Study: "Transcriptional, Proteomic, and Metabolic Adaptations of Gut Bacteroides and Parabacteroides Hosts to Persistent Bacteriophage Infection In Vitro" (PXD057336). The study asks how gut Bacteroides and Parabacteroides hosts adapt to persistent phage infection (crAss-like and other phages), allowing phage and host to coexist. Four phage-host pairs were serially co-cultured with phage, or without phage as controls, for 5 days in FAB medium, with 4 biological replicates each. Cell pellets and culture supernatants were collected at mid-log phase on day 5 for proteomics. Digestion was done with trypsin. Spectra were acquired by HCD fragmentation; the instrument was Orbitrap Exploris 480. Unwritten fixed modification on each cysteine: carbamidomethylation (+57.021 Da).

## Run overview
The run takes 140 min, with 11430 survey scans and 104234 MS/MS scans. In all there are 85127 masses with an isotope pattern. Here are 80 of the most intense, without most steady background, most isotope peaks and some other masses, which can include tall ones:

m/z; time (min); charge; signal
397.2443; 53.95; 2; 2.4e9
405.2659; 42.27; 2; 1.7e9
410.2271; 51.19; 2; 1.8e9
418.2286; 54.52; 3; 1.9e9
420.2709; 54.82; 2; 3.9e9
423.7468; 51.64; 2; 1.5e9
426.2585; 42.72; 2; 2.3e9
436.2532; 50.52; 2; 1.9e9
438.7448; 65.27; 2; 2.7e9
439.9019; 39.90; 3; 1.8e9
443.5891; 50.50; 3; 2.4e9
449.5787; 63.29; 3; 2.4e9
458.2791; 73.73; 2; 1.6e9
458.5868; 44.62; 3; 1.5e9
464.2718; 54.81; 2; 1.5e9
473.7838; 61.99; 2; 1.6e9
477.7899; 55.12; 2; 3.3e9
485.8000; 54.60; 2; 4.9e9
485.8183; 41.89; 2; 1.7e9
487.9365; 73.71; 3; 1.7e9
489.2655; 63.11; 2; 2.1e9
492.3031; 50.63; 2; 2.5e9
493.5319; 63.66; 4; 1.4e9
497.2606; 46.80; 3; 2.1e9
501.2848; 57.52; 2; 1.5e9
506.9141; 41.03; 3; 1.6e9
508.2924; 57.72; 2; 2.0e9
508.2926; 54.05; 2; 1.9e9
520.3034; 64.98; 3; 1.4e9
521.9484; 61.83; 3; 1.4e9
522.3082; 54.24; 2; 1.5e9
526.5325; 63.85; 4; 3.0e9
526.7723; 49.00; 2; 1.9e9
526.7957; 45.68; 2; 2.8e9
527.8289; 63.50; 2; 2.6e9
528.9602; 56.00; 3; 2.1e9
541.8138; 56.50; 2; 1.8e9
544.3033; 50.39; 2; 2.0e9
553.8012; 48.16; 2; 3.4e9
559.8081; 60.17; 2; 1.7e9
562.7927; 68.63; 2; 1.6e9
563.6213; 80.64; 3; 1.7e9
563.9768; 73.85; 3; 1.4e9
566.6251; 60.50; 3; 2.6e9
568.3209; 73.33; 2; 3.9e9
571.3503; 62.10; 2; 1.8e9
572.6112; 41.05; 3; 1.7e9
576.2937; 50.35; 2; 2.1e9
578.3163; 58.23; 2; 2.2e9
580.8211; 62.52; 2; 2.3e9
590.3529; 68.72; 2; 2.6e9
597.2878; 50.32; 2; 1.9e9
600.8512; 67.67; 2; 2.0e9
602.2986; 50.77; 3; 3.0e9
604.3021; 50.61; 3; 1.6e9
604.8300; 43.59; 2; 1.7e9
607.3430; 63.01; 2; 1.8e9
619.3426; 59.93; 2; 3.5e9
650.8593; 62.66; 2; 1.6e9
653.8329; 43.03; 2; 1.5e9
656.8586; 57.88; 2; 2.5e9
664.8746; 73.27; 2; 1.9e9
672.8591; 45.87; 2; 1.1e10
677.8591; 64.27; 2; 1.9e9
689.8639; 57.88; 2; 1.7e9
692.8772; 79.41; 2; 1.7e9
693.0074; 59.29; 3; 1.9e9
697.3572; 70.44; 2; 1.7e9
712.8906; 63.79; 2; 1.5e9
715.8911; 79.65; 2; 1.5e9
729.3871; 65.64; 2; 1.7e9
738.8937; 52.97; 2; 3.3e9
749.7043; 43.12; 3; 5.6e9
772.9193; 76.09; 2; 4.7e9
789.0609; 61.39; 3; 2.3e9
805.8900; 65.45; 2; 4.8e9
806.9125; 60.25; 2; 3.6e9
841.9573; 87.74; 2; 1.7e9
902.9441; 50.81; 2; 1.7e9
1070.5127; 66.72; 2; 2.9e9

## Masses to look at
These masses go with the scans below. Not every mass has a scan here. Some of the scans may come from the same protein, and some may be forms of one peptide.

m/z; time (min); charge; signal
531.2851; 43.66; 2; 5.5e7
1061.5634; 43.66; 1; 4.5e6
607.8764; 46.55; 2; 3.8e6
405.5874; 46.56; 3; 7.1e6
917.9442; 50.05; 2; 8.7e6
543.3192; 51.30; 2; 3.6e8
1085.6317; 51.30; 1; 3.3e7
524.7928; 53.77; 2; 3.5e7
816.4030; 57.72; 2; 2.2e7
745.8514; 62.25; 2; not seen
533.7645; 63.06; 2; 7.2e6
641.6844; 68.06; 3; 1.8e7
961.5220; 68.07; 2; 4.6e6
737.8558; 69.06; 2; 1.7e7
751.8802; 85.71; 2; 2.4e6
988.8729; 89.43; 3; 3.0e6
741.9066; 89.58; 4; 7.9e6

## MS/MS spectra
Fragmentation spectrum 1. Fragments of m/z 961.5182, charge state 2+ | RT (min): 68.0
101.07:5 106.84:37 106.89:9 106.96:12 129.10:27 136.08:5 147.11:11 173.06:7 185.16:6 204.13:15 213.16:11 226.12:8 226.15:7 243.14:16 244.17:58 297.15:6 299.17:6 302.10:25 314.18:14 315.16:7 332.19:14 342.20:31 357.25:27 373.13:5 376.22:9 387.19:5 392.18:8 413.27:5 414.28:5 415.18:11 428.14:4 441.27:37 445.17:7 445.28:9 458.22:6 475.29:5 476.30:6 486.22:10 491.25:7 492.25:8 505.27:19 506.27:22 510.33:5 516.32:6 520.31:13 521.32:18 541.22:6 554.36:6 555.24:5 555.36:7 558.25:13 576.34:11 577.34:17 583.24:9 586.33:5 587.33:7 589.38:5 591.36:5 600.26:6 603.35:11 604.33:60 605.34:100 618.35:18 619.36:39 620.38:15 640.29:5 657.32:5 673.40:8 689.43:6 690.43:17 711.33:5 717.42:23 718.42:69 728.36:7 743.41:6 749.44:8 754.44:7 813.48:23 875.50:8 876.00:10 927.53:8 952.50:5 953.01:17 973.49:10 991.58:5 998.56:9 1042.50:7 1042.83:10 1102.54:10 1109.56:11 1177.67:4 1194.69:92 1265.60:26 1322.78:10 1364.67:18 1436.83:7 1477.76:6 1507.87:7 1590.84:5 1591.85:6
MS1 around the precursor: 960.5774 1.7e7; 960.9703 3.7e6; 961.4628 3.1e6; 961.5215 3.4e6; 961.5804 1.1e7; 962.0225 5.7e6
Candidate peptides:
* GDEIANKPVANPLSALQGK, 0.99
From: TonB-dependent receptor (DWZ32_19695, A0AB37M7V3, Bacteroides intestinalis)
Peaks accounted for: y1 147.11, y2 204.13, y3 332.19, y4 445.28, y5 516.32, y6 603.35, y8 813.48, y9 927.53, y10 998.56, y12 1194.69, y13 1322.78, y14 1436.83, y15 1507.87, y15²⁺ 754.44, y17²⁺ 875.50, b2 173.06, b3 302.10, b4 415.18, b5 486.22, b6 600.26, b7 728.36, b11 1109.56, b15 1477.76, b16 1590.84, y1-H2O 129.10, y3-H2O 314.18, y3-NH3 315.16, y6-NH3 586.33, y12-NH3 1177.67, b6-NH3 583.24, b7-NH3 711.33, a4 387.19, a5 458.22, precursor-NH3²⁺ 953.01, internal-IAN 299.17, Q immonium 101.07, y17²⁺ 13C 876.00, b16 13C 1591.85

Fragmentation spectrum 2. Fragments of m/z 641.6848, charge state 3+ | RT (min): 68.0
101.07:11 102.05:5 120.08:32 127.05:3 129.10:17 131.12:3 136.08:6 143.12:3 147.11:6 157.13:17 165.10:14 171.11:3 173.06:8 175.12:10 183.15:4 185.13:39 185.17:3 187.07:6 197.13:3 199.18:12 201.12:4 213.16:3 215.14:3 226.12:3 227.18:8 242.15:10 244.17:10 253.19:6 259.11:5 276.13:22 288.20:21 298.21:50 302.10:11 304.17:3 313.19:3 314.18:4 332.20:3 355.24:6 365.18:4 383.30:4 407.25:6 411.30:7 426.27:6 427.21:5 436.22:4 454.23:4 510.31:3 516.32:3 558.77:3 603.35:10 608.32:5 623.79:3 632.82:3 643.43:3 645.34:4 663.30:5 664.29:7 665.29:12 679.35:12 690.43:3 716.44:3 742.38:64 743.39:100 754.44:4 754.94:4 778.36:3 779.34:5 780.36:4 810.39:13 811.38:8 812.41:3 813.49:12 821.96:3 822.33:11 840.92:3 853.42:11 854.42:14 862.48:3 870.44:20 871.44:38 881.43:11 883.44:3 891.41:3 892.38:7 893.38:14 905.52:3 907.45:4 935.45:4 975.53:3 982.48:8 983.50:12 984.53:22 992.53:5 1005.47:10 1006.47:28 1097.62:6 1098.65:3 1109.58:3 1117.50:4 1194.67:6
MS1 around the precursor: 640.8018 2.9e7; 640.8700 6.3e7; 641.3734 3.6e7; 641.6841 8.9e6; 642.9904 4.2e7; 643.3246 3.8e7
Candidate peptides:
* GDEIANKPVANPLSALQGK as its M+1 isotope, 0.90
From: TonB-dependent receptor (DWZ32_19695, A0AB37M7V3, Bacteroides intestinalis)
Peaks accounted for: y1 147.11, y3 332.20, y5 516.32, y6 603.35, y7 716.44, y8 813.49, y8²⁺ 407.25, y11 1097.62, y12 1194.67, y15²⁺ 754.44, b2 173.06, b3 302.10, b11 1109.58, y1-H2O 129.10, y3-H2O 314.18, b9-NH3 907.45, b9-NH3²⁺ 454.23, Q immonium 101.07, E immonium 102.05, y15²⁺ 13C 754.94

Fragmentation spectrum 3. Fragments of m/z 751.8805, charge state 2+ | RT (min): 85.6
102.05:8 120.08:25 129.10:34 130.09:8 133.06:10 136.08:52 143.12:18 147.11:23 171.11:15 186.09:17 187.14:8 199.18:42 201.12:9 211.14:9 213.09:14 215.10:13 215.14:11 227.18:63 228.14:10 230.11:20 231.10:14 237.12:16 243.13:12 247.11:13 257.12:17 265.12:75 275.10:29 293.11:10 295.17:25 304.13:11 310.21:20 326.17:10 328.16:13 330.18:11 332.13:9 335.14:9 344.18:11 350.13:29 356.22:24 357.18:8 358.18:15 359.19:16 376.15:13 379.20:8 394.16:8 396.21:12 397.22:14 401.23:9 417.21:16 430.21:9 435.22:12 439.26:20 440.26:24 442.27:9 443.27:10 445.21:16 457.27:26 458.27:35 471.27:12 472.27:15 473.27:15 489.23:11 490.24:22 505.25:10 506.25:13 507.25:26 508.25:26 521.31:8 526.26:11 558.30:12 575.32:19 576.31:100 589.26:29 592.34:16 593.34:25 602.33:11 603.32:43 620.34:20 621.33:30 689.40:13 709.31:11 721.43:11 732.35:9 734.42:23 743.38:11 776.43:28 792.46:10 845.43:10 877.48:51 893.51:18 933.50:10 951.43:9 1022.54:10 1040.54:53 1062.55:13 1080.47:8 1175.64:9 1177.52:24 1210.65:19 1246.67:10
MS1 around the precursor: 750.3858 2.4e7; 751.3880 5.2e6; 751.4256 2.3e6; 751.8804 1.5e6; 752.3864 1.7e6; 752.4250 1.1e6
Candidate peptides:
* EYGLYTSLPGFQK, 0.99
From: TonB-dependent receptor (DWZ32_19695, A0AB37M7V3, Bacteroides intestinalis)
Peaks accounted for: y1 147.11, y5 576.31, y6 689.40, y7 776.43, y8 877.48, y9 1040.54, y11 1210.65, b2 293.11, b3 350.13, y1-H2O 129.10, y1-NH3 130.09, y9-H2O 1022.54, b2-H2O 275.10, b3-H2O 332.13, b4-H2O 445.21, a1 102.05, a2 265.12, internal-PGFQ 430.21, internal-GLYT 435.22, F immonium 120.08, Y immonium 136.08

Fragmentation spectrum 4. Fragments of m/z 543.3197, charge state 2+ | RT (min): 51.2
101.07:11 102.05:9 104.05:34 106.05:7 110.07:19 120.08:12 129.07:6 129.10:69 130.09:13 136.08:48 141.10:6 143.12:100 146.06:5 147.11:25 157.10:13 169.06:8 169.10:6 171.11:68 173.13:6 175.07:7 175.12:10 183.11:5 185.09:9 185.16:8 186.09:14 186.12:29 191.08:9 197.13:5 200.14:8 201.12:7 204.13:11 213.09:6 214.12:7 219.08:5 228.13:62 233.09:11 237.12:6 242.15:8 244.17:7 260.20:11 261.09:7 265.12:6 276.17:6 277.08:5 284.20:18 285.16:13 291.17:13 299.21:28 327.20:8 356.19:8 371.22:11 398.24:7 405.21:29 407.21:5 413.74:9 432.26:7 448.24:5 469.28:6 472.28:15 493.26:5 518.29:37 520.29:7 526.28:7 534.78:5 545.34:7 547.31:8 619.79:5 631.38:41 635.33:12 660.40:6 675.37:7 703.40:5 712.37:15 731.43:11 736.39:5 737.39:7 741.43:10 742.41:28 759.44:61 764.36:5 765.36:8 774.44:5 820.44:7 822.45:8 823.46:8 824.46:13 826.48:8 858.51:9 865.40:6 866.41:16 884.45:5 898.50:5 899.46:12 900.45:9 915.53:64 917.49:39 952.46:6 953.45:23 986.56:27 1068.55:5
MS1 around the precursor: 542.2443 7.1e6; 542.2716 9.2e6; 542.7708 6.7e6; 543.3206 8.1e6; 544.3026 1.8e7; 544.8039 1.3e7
Candidate peptides:
* VAGVQIINSGK, 0.99
From: TonB-dependent receptor (DWZ32_19695, A0AB37M7V3, Bacteroides intestinalis)
Peaks accounted for: y1 147.11, y2 204.13, y3 291.17, y4 405.21, y5 518.29, y6 631.38, y7 759.44, y8 858.51, y9 915.53, y10 986.56, b2 171.11, b3 228.13, b4 327.20, y1-H2O 129.10, y1-NH3 130.09, y2-H2O 186.12, y7-H2O 741.43, y7-NH3 742.41, y7-H2O²⁺ 371.22, y9-NH3 898.50, a2 143.12, a3 200.14, a4 299.21, internal-AG 129.07, internal-GV 157.10, internal-QI 242.15, internal-GVQ 285.16, internal-AGVQ 356.19, internal-GVQI 398.24, internal-QIIN 469.28, Q immonium 101.07
Another precursor seems to contribute: AVGEAIVEATK, charge 2, m/z 544.30; its peaks: y4 448.24, y5 547.31, y6 660.40, y7 731.43, y9 917.49

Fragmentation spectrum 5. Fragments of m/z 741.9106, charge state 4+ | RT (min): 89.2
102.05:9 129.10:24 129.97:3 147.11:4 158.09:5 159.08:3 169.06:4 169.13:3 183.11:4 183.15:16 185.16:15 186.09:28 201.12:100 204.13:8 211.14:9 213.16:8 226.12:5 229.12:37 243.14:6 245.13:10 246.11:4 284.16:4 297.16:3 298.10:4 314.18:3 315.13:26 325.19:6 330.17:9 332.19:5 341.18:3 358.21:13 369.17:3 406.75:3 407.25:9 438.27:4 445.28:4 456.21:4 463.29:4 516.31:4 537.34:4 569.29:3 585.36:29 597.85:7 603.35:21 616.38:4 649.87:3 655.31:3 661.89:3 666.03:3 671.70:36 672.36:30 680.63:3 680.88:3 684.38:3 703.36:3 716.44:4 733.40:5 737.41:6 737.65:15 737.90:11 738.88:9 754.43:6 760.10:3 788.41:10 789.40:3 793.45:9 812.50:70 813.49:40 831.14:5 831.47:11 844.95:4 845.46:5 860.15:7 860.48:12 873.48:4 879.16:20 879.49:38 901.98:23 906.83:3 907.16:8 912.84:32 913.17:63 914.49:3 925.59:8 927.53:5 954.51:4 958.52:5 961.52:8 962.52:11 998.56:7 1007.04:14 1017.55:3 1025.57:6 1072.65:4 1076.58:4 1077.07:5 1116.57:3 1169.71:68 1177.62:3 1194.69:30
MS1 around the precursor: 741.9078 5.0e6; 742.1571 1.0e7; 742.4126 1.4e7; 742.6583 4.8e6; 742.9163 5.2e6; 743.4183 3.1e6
Compared with scan 1, this peptide measures about 1042.59 Da heavier. The peaks in common include scan 1's y4, y5, y6, y8, y9, y10, y12 and y15²⁺.
Candidate peptides:
* DLTGSITNIKGDEIANKPVANPLSALQGK, 0.90
From: TonB-dependent receptor (DWZ32_19695, A0AB37M7V3, Bacteroides intestinalis)
Peaks accounted for: y1 147.11, y2 204.13, y3 332.19, y4 445.28, y5 516.31, y6 603.35, y7 716.44, y8 813.49, y8²⁺ 407.25, y9 927.53, y10 998.56, y12 1194.69, y12²⁺ 597.85, y13²⁺ 661.89, y15²⁺ 754.43, y19²⁺ 961.52, y20²⁺ 1025.57, y23³⁺ 793.45, y24³⁺ 831.14, y25³⁺ 860.15, y26³⁺ 879.16, y27³⁺ 912.84, b2 229.12, b3 330.17, b21²⁺ 1076.58, y1-H2O 129.10, y3-H2O 314.18, b4-H2O 369.17, b5-H2O 456.21, b6-H2O 569.29, b22-NH3²⁺ 1116.57, a2 201.12, precursor-H2O⁴⁺ 737.41, precursor-NH3⁴⁺ 737.65, internal-TGS 246.11, internal-NPL 325.19, E immonium 102.05, precursor-NH3⁴⁺ 13C 737.90, y25³⁺ 13C 860.48, y26³⁺ 13C 879.49, y27³⁺ 13C 913.17
Another precursor seems to contribute: NAEPFLPVGTVIAR, charge 2, m/z 742.42; its peaks: b2 186.09, b3 315.13, y6 616.38, y8 812.50, y9 925.59, y10 1072.65, y11 1169.71

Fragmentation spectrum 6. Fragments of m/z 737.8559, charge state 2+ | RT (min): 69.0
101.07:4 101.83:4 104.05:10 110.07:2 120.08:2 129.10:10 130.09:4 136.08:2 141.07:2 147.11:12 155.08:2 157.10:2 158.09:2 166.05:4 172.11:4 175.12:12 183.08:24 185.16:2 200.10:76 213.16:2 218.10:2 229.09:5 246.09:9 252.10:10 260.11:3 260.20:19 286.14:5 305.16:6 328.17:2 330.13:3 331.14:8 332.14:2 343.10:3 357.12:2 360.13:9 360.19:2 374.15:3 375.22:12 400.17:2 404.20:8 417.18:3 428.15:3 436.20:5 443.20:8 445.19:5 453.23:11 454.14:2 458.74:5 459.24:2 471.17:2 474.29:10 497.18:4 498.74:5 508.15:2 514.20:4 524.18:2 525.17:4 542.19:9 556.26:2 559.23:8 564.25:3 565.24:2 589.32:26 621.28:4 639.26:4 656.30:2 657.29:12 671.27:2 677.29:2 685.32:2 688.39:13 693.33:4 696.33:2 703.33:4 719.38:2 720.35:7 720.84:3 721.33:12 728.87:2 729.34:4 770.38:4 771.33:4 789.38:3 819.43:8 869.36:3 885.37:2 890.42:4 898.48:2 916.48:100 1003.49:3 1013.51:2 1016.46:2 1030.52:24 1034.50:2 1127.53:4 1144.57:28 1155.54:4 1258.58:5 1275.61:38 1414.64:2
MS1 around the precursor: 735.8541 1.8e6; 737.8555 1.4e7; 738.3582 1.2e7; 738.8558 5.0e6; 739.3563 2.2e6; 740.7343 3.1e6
Candidate peptides:
* AQMNNPMVDVDLK, 0.99
From: TonB-dependent receptor (DWZ32_19695, A0AB37M7V3, Bacteroides intestinalis)
Peaks accounted for: y1 147.11, y2 260.20, y3 375.22, y4 474.29, y5 589.32, y6 688.39, y7 819.43, y8 916.48, y8²⁺ 458.74, y9 1030.52, y10 1144.57, y11 1275.61, b2 200.10, b3 331.14, b4 445.19, b5 559.23, y1-H2O 129.10, y1-NH3 130.09, y9-NH3 1013.51, y10-NH3 1127.53, y11-NH3 1258.58, y12-H2O²⁺ 693.33, b2-NH3 183.08, b4-NH3 428.15, b6-NH3 639.26, b8-NH3 869.36, a2 172.11, precursor-NH3²⁺ 729.34, internal-MN-CO 218.10, internal-NN 229.09, internal-MN 246.09, internal-QM 260.11, internal-PMV 328.17, internal-MNN 360.13, internal-QMN 374.15, internal-PMVD 443.20, internal-PMVDVD 657.29, Q immonium 101.07, M immonium 104.05

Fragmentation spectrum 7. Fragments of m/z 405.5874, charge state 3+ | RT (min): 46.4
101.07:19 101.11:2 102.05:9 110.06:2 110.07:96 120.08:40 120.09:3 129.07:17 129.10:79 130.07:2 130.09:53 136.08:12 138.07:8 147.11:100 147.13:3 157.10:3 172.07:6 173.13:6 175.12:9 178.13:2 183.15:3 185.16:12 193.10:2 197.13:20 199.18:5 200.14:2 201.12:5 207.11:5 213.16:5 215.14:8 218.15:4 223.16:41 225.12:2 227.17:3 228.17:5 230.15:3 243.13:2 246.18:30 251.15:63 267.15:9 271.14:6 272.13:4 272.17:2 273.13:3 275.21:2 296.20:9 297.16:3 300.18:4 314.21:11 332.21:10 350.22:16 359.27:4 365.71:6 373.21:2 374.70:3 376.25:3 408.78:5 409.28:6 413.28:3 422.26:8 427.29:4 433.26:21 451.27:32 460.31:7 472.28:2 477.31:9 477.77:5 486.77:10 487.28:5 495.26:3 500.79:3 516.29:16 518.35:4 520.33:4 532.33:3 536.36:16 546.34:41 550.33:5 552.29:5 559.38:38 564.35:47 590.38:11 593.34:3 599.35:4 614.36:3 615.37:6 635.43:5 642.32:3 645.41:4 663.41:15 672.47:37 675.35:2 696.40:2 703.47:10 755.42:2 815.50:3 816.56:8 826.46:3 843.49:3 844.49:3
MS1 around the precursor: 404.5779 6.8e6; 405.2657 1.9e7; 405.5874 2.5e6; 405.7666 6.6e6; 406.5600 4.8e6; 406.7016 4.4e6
Candidate peptides:
* GANGVIIITTKK, 0.95
From: TonB-dependent receptor (DWZ32_19695, A0AB37M7V3, Bacteroides intestinalis)
Peaks accounted for: y1 147.11, y2 275.21, y3 376.25, y4 477.31, y5 590.38, y6 703.47, y7 816.56, y7²⁺ 408.78, b2 129.07, y1-H2O 129.10, y1-NH3 130.09, y4-H2O²⁺ 230.15, a2 101.07, K immonium 101.11, b2 13C 130.07
Another precursor seems to contribute: HLVTIVK, charge 2, m/z 405.27; its peaks: y2 246.18, b2 251.15, b3 350.22, y3 359.27, b4 451.27, y4 460.31, y5 559.38, b5 564.35, y6 672.47

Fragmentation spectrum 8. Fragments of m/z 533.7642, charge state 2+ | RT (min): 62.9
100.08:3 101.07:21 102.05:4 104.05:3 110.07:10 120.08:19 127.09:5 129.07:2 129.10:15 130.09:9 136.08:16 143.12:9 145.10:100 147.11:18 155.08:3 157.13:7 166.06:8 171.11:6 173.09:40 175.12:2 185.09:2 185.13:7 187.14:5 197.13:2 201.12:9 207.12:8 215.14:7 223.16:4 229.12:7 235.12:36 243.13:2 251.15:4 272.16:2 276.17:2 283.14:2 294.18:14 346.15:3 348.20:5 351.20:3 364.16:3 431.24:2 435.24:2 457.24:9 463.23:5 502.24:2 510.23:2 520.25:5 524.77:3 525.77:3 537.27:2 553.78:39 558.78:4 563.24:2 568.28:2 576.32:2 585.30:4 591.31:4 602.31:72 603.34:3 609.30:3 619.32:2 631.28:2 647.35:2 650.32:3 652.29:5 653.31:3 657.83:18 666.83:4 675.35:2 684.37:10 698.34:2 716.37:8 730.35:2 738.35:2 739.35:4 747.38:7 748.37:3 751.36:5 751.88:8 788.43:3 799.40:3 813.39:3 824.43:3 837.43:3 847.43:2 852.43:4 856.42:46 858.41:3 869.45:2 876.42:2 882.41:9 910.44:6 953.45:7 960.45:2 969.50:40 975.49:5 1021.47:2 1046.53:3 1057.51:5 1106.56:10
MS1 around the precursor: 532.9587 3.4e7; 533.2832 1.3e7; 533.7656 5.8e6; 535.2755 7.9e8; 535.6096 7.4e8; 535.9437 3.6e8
Candidate peptides:
* IAMVDADGFK, 0.90
From: TonB-dependent receptor (DWZ32_19695, A0AB37M7V3, Bacteroides intestinalis)
Peaks accounted for: y1 147.11, y2 294.18, y3 351.20, y5 537.27, y6 652.29, y7 751.36, y8 882.41, b2 185.13, y1-H2O 129.10, y1-NH3 130.09, y2-H2O 276.17, a2 157.13, M immonium 104.05, F immonium 120.08

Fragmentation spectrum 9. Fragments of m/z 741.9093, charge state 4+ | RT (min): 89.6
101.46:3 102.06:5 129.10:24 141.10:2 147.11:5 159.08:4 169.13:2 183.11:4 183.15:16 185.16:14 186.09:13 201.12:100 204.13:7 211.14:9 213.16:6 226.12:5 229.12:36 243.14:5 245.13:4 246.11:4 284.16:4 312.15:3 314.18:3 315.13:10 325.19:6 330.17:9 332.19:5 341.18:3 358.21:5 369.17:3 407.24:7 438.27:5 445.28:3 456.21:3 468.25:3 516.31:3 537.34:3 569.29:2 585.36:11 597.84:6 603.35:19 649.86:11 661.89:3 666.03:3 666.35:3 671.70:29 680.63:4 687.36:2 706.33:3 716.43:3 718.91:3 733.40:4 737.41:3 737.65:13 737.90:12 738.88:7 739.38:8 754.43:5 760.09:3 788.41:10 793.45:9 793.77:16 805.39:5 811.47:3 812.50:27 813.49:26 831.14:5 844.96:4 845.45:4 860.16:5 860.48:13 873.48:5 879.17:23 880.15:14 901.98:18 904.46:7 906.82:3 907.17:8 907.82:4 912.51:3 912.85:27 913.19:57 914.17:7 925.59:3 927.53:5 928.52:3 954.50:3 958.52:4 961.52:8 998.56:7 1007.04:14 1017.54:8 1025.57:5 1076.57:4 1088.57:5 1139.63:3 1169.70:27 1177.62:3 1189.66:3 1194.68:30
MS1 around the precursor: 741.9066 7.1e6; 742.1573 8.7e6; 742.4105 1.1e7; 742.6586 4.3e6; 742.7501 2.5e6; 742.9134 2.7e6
The same precursor as scan 5 and at about the same time. Recurring here: scan 5's y12²⁺, y13²⁺, y15²⁺, y19²⁺, y20²⁺, y23³⁺, y24³⁺ and y25³⁺.
Candidate peptides:
* DLTGSITNIKGDEIANKPVANPLSALQGK, 0.99
From: TonB-dependent receptor (DWZ32_19695, A0AB37M7V3, Bacteroides intestinalis)
Peaks accounted for: y1 147.11, y2 204.13, y3 332.19, y4 445.28, y5 516.31, y6 603.35, y7 716.43, y8 813.49, y8²⁺ 407.24, y9 927.53, y10 998.56, y12 1194.68, y12²⁺ 597.84, y13²⁺ 661.89, y14²⁺ 718.91, y15²⁺ 754.43, y19²⁺ 961.52, y20²⁺ 1025.57, y23²⁺ 1189.66, y23³⁺ 793.45, y24³⁺ 831.14, y25³⁺ 860.16, b2 229.12, b3 330.17, b21²⁺ 1076.57, y1-H2O 129.10, y3-H2O 314.18, b3-H2O 312.15, b4-H2O 369.17, b5-H2O 456.21, b6-H2O 569.29, a2 201.12, precursor-H2O⁴⁺ 737.41, precursor-NH3⁴⁺ 737.65, internal-TGS 246.11, internal-NPL 325.19, E immonium 102.06, precursor-NH3⁴⁺ 13C 737.90

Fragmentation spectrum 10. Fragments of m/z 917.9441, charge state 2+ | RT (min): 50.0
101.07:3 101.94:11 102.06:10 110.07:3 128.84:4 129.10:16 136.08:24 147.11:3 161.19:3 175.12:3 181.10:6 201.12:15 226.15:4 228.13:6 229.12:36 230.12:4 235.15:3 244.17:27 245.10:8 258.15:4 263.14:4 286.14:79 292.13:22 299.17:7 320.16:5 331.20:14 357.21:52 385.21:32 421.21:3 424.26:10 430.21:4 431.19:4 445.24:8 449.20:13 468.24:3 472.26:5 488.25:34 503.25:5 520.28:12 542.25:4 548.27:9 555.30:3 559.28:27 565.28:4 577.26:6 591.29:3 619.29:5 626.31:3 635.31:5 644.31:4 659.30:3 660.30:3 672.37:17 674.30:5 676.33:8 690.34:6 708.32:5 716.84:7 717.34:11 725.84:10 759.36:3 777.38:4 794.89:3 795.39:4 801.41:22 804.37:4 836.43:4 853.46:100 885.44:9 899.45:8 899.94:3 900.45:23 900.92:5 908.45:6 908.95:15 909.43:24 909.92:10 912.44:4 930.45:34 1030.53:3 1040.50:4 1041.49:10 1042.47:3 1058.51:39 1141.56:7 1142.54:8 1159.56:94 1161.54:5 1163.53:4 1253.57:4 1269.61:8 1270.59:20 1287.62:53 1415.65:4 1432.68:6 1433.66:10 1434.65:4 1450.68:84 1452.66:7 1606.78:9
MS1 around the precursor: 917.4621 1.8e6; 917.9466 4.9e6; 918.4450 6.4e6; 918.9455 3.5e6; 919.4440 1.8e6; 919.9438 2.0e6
Candidate peptides:
* VEGVYQTQEEINNSPK, 0.99
From: a variant or close relative of TonB-dependent receptor (DWZ32_19695, A0AB37M7V3, Bacteroides intestinalis)
Peaks accounted for: y1 147.11, y2 244.17, y3 331.20, y4 445.24, y5 559.28, y6 672.37, y7 801.41, y8 930.45, y9 1058.51, y10 1159.56, y11 1287.62, y11²⁺ 644.31, y12 1450.68, y12²⁺ 725.84, y14 1606.78, b2 229.12, b3 286.14, b4 385.21, b5 548.27, b6 676.33, b7 777.38, b10 1163.53, y1-H2O 129.10, y2-H2O 226.15, y5-NH3 542.25, y8-H2O 912.44, y9-H2O 1040.50, y9-NH3 1041.49, y10-H2O 1141.56, y11-H2O 1269.61, y11-NH3 1270.59, y11-H2O²⁺ 635.31, y12-H2O 1432.68, y12-NH3 1433.66, y12-H2O²⁺ 716.84, y14-H2O²⁺ 794.89, b6-NH3 659.30, b7-H2O 759.36, a2 201.12, a3 258.15, a4 357.21, a5 520.28, precursor-H2O²⁺ 908.95, precursor-NH3²⁺ 909.43, internal-IN 228.13, internal-VY-CO 235.15, internal-VY 263.14, internal-YQ 292.13, internal-GVY 320.16, internal-EGVY 449.20, Q immonium 101.07, E immonium 102.06, Y immonium 136.08, y12-H2O²⁺ 13C 717.34, y14-H2O²⁺ 13C 795.39

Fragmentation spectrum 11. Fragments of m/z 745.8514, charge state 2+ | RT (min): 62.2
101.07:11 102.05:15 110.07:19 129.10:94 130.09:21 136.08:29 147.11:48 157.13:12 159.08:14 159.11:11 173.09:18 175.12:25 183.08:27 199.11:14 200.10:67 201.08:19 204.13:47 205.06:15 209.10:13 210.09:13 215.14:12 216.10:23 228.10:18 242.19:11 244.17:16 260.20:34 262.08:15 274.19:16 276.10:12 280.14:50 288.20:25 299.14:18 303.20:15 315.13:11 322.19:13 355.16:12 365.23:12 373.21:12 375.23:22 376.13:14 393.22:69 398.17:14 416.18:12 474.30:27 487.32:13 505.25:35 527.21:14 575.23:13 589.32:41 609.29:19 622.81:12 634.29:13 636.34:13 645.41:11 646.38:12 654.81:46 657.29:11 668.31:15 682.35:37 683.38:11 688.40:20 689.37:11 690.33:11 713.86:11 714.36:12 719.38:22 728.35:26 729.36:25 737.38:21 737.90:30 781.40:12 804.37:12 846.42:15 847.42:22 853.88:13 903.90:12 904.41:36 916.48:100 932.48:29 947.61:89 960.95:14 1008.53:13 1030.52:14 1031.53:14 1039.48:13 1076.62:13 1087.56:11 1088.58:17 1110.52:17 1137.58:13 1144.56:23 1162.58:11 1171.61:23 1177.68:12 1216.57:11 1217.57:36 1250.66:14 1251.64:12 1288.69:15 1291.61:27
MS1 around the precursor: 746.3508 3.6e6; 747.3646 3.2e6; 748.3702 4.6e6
Relative to scan 6, the neutral mass is about 15.99 Da heavier. Recurring here: that scan's y2, y3, y4, y5, y6, y8, y9 and y10. Moved by the same mass: scan 6's b5 to 575.23, y11 to 1291.61.
Candidate peptides:
* AQM[Oxidation]NNPMVDVDLK, 0.99
From: TonB-dependent receptor (DWZ32_19695, A0AB37M7V3, Bacteroides intestinalis)
Peaks accounted for: y1 147.11, y2 260.20, y3 375.23, y4 474.30, y5 589.32, y6 688.40, y8 916.48, y9 1030.52, y10 1144.56, y11 1291.61, b2 200.10, b5 575.23, y1-H2O 129.10, y1-NH3 130.09, y2-H2O 242.19, b2-NH3 183.08, precursor-CH4SO²⁺ 713.86, internal-M[Oxidation]NN 376.13, Q immonium 101.07, precursor-CH4SO²⁺ 13C 714.36, y9 13C 1031.53
Another precursor seems to contribute: AENTEPLHIALVGK, charge 2, m/z 746.41; its peaks: y2 204.13, y3 303.20, b3 315.13, b4 416.18, y5 487.32, y9 947.61, b12 1288.69

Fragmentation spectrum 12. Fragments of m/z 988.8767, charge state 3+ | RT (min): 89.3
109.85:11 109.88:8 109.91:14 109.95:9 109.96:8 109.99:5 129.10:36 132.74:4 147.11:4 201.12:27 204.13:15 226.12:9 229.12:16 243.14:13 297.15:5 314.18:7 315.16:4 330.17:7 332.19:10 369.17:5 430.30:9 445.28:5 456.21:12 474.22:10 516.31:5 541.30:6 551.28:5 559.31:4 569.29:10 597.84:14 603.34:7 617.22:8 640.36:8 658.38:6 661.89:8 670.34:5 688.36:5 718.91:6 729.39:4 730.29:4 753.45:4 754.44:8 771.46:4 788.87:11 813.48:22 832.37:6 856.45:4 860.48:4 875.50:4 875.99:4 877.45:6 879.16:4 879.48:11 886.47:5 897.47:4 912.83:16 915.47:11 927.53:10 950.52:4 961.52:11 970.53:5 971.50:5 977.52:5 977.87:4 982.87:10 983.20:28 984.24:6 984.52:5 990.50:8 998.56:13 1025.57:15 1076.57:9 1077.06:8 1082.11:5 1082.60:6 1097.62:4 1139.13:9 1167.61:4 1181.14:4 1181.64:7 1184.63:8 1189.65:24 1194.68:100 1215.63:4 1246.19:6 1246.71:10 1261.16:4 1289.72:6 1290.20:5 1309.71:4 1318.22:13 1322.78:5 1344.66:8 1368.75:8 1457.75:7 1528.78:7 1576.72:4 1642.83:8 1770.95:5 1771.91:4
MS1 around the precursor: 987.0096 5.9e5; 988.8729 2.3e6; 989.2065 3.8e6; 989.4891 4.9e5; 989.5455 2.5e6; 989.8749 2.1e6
The same neutral mass as scan 9, in a different charge state and at about the same time. Recurring here: that scan's y12, y12²⁺, y13²⁺, y14²⁺, y15²⁺, y19²⁺, y20²⁺ and y23²⁺.
Candidate peptides:
* DLTGSITNIKGDEIANKPVANPLSALQGK, 0.90
From: TonB-dependent receptor (DWZ32_19695, A0AB37M7V3, Bacteroides intestinalis)
Peaks accounted for: y1 147.11, y2 204.13, y3 332.19, y4 445.28, y5 516.31, y6 603.34, y8 813.48, y9 927.53, y10 998.56, y11 1097.62, y12 1194.68, y12²⁺ 597.84, y13 1322.78, y13²⁺ 661.89, y14²⁺ 718.91, y15²⁺ 754.44, y17²⁺ 875.50, y19²⁺ 961.52, y20²⁺ 1025.57, y21²⁺ 1082.11, y22²⁺ 1139.13, y23²⁺ 1189.65, y24²⁺ 1246.19, y25²⁺ 1289.72, y26²⁺ 1318.22, y26³⁺ 879.16, y27²⁺ 1368.75, y27³⁺ 912.83, b2 229.12, b3 330.17, b5 474.22, b7 688.36, b9 915.47, b12 1215.63, b13 1344.66, b14 1457.75, b14²⁺ 729.39, b15 1528.78, b16 1642.83, b21²⁺ 1076.57, b23²⁺ 1181.64, y1-H2O 129.10, y3-NH3 315.16, y23-NH3²⁺ 1181.14, y26-NH3²⁺ 1309.71, b4-H2O 369.17, b5-H2O 456.21, b6-H2O 569.29, b7-H2O 670.34, b9-H2O 897.47, b17-NH3²⁺ 877.45, a2 201.12, precursor-H2O³⁺ 982.87, precursor-NH3³⁺ 983.20, internal-NK 243.14

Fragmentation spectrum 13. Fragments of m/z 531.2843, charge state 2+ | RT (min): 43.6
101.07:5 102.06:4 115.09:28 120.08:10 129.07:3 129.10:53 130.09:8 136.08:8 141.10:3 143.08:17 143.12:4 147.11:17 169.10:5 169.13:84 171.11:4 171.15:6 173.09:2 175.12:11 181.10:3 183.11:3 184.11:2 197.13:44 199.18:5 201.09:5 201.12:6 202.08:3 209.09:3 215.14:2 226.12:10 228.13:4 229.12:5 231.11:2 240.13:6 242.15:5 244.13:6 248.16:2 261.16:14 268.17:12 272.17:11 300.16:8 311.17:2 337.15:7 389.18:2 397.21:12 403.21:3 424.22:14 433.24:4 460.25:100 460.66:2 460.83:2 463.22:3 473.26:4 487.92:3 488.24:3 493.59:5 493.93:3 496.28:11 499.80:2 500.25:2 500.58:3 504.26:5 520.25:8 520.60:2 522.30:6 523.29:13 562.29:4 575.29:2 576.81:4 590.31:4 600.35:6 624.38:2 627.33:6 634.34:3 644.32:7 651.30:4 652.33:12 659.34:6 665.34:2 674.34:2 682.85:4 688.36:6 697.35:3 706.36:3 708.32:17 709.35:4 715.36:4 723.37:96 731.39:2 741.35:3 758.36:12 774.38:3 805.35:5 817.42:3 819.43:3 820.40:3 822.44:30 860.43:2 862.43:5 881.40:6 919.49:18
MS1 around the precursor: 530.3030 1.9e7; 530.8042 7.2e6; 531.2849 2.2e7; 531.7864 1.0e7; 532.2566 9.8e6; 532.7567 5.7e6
Candidate peptides:
* AAPVAEVYNK, 0.99
From: TonB-dependent receptor (DWZ32_19695, A0AB37M7V3, Bacteroides intestinalis)
Peaks accounted for: y1 147.11, y2 261.16, y3 424.22, y4 523.29, y5 652.33, y6 723.37, y7 822.44, y8 919.49, y8²⁺ 460.25, b2 143.08, b3 240.13, y1-H2O 129.10, y1-NH3 130.09, y2-NH3 244.13, a2 115.09, internal-AP-CO 141.10, internal-VA-CO 143.12, internal-AP 169.10, internal-PV-CO 169.13, internal-VA 171.11, internal-AE-CO 173.09, internal-PV 197.13, internal-AE 201.09, internal-EV-CO 201.12, internal-EV 229.12, internal-APV 268.17, internal-VAE 300.16, internal-PVAE 397.21, internal-AEVY 463.22, internal-PVAEV 496.28, internal-PVAEVY 659.34, E immonium 102.06, Y immonium 136.08
Another precursor seems to contribute: AGLNGM[Oxidation]TMPR, charge 2, m/z 532.25; its peaks: b2 129.07, y1 175.12, b3 242.15, y2 272.17, y3 403.21, y4 504.26, y5 651.30, y6 708.32

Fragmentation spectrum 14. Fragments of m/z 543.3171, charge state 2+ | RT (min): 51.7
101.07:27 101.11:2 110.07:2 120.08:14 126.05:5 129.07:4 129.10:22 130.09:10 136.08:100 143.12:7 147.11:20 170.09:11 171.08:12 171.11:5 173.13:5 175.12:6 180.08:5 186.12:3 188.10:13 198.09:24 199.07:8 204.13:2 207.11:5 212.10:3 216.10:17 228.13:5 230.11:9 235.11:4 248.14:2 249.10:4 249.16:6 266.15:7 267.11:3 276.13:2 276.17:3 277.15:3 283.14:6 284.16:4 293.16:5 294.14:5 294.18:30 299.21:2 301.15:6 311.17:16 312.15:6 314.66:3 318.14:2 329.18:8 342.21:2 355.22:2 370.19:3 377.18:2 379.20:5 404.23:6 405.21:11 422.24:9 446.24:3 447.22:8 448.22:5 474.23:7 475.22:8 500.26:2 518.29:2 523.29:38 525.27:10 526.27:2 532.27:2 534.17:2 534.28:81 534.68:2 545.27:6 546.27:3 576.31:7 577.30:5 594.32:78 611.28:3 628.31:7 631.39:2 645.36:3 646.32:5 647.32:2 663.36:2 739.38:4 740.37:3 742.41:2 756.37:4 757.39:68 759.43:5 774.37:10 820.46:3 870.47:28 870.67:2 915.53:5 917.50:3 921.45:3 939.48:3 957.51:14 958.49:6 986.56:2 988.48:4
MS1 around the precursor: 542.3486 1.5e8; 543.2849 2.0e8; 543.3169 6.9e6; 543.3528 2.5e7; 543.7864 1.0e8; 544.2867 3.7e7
The same precursor as scan 4 and at about the same time. The peaks in common include scan 4's y1, y2, y4, y5, y6, y7, y9 and y10.
Candidate peptides:
* VAGVQIINSGK, 0.90
From: TonB-dependent receptor (DWZ32_19695, A0AB37M7V3, Bacteroides intestinalis)
Peaks accounted for: y1 147.11, y2 204.13, y4 405.21, y5 518.29, y6 631.39, y7 759.43, y9 915.53, y10 986.56, b2 171.11, b3 228.13, y1-H2O 129.10, y1-NH3 130.09, y2-H2O 186.12, y7-NH3 742.41, a2 143.12, Q immonium 101.07, K immonium 101.11
Another precursor seems to contribute: QSLYATQFK, charge 2, m/z 543.28; its peaks: b2 216.10, y2 294.18, b3 329.18, y3 422.24, y4 523.29, y5 594.32, y6 757.39, y7 870.47, y8 957.51

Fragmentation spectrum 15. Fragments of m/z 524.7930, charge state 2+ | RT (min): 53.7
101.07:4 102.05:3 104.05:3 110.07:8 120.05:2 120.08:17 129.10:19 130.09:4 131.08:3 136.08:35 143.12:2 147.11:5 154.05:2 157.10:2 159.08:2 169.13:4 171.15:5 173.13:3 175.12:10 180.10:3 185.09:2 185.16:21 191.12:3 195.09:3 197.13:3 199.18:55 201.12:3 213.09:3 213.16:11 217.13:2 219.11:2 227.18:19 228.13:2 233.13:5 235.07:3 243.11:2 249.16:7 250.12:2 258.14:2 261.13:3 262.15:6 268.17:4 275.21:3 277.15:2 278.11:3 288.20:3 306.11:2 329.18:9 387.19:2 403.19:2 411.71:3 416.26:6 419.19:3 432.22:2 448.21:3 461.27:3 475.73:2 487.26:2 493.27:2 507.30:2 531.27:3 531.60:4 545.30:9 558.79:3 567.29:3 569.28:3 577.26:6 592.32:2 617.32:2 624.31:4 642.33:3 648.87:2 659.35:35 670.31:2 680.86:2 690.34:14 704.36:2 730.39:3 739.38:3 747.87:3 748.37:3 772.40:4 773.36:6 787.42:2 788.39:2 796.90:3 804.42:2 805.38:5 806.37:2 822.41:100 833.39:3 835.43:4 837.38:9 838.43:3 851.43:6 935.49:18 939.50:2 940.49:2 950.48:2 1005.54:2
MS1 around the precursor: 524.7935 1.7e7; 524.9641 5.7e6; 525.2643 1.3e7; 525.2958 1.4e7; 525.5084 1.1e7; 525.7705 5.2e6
Candidate peptides:
* LLYNEQLR, 0.99
From: TonB-dependent receptor (DWZ32_19695, A0AB37M7V3, Bacteroides intestinalis)
Peaks accounted for: y1 175.12, y2 288.20, y3 416.26, y4 545.30, y5 659.35, y6 822.41, y6²⁺ 411.71, y7 935.49, b2 227.18, y5-NH3 642.33, y6-NH3 805.38, a2 199.18, internal-LY-CO 249.16, internal-YN-CO 250.12, internal-LY 277.15, internal-YN 278.11, Q immonium 101.07, E immonium 102.05, Y immonium 136.08
Another precursor seems to contribute: ASM[Oxidation]ISPDFVGHTVAVHNGNK, charge 4, m/z 525.01; its peaks: y1 147.11, b2 159.08, b3 306.11, b4 419.19, y4 432.22, y5 569.28, y9 939.50

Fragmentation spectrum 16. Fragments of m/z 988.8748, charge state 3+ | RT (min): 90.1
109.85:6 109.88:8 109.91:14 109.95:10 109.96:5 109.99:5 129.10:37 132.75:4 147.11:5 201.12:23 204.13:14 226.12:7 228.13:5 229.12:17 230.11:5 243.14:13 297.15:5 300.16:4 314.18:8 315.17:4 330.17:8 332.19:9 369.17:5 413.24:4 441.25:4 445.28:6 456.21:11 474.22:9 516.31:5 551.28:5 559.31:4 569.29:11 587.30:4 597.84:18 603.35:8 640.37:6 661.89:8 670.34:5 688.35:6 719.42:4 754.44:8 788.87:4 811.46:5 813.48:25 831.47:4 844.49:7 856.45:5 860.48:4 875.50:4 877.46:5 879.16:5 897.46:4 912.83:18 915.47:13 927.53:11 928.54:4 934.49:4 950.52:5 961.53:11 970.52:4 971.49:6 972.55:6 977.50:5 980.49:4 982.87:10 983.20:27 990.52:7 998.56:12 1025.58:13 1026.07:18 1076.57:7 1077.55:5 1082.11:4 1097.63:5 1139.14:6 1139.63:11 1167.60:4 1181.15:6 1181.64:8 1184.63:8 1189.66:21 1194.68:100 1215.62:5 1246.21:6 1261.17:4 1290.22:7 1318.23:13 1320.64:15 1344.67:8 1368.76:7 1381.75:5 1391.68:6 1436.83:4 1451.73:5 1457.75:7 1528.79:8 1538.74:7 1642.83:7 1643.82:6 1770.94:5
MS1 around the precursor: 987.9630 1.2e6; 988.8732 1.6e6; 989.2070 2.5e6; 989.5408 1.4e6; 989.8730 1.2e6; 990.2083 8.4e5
Same neutral mass as scan 9, at another charge. Recurring here: that scan's y10, y12, y12²⁺, y13²⁺, y15²⁺, y19²⁺, y20²⁺ and y23²⁺.
Candidate peptides:
* DLTGSITNIKGDEIANKPVANPLSALQGK, 0.99
From: TonB-dependent receptor (DWZ32_19695, A0AB37M7V3, Bacteroides intestinalis)
Peaks accounted for: y1 147.11, y2 204.13, y3 332.19, y4 445.28, y5 516.31, y6 603.35, y8 813.48, y9 927.53, y10 998.56, y11 1097.63, y12 1194.68, y12²⁺ 597.84, y13²⁺ 661.89, y14 1436.83, y15²⁺ 754.44, y17²⁺ 875.50, y19²⁺ 961.53, y20²⁺ 1025.58, y21²⁺ 1082.11, y22²⁺ 1139.14, y23²⁺ 1189.66, y24²⁺ 1246.21, y26²⁺ 1318.23, y26³⁺ 879.16, y27²⁺ 1368.76, y27³⁺ 912.83, b2 229.12, b3 330.17, b5 474.22, b6 587.30, b7 688.35, b9 915.47, b12 1215.62, b13 1344.67, b14 1457.75, b15 1528.79, b16 1642.83, b17 1770.94, b18²⁺ 934.49, b21²⁺ 1076.57, b23²⁺ 1181.64, y1-H2O 129.10, y3-H2O 314.18, y3-NH3 315.17, y23-NH3²⁺ 1181.15, b4-H2O 369.17, b5-H2O 456.21, b6-H2O 569.29, b7-H2O 670.34, b9-H2O 897.46, b17-NH3²⁺ 877.46, a2 201.12, a6 559.31, precursor-H2O³⁺ 982.87, precursor-NH3³⁺ 983.20, internal-NI 228.13, internal-NK 243.14, y22²⁺ 13C 1139.63

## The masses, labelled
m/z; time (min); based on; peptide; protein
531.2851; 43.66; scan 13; AAPVAEVYNK; TonB-dependent receptor (A0AB37M7V3)
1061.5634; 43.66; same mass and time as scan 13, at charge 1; AAPVAEVYNK; TonB-dependent receptor (A0AB37M7V3)
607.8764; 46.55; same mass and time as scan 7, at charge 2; GANGVIIITTKK; TonB-dependent receptor (A0AB37M7V3)
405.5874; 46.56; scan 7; GANGVIIITTKK; TonB-dependent receptor (A0AB37M7V3)
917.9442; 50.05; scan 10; VEGVYQTQEEINNSPK; a variant or close relative of TonB-dependent receptor (A0AB37M7V3)
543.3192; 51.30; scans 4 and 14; VAGVQIINSGK; TonB-dependent receptor (A0AB37M7V3)
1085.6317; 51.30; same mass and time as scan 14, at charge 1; VAGVQIINSGK; TonB-dependent receptor (A0AB37M7V3)
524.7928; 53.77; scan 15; LLYNEQLR; TonB-dependent receptor (A0AB37M7V3)
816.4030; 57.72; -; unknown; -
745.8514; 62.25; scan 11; AQM[Oxidation]NNPMVDVDLK; TonB-dependent receptor (A0AB37M7V3)
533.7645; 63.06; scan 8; IAMVDADGFK; TonB-dependent receptor (A0AB37M7V3)
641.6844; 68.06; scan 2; GDEIANKPVANPLSALQGK as its M+1 isotope; TonB-dependent receptor (A0AB37M7V3)
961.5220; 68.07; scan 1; GDEIANKPVANPLSALQGK; TonB-dependent receptor (A0AB37M7V3)
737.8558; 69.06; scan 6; AQMNNPMVDVDLK; TonB-dependent receptor (A0AB37M7V3)
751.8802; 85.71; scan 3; EYGLYTSLPGFQK; TonB-dependent receptor (A0AB37M7V3)
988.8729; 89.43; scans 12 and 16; DLTGSITNIKGDEIANKPVANPLSALQGK; TonB-dependent receptor (A0AB37M7V3)
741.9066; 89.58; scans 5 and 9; DLTGSITNIKGDEIANKPVANPLSALQGK; TonB-dependent receptor (A0AB37M7V3)

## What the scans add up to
- Scans 1, 2, 3, 4, 5, 6, 7, 8, 9, 10, 11, 12, 13, 14, 15 and 16: 10 peptides of TonB-dependent receptor (DWZ32_19695, A0AB37M7V3, Bacteroides intestinalis) or of its close relatives.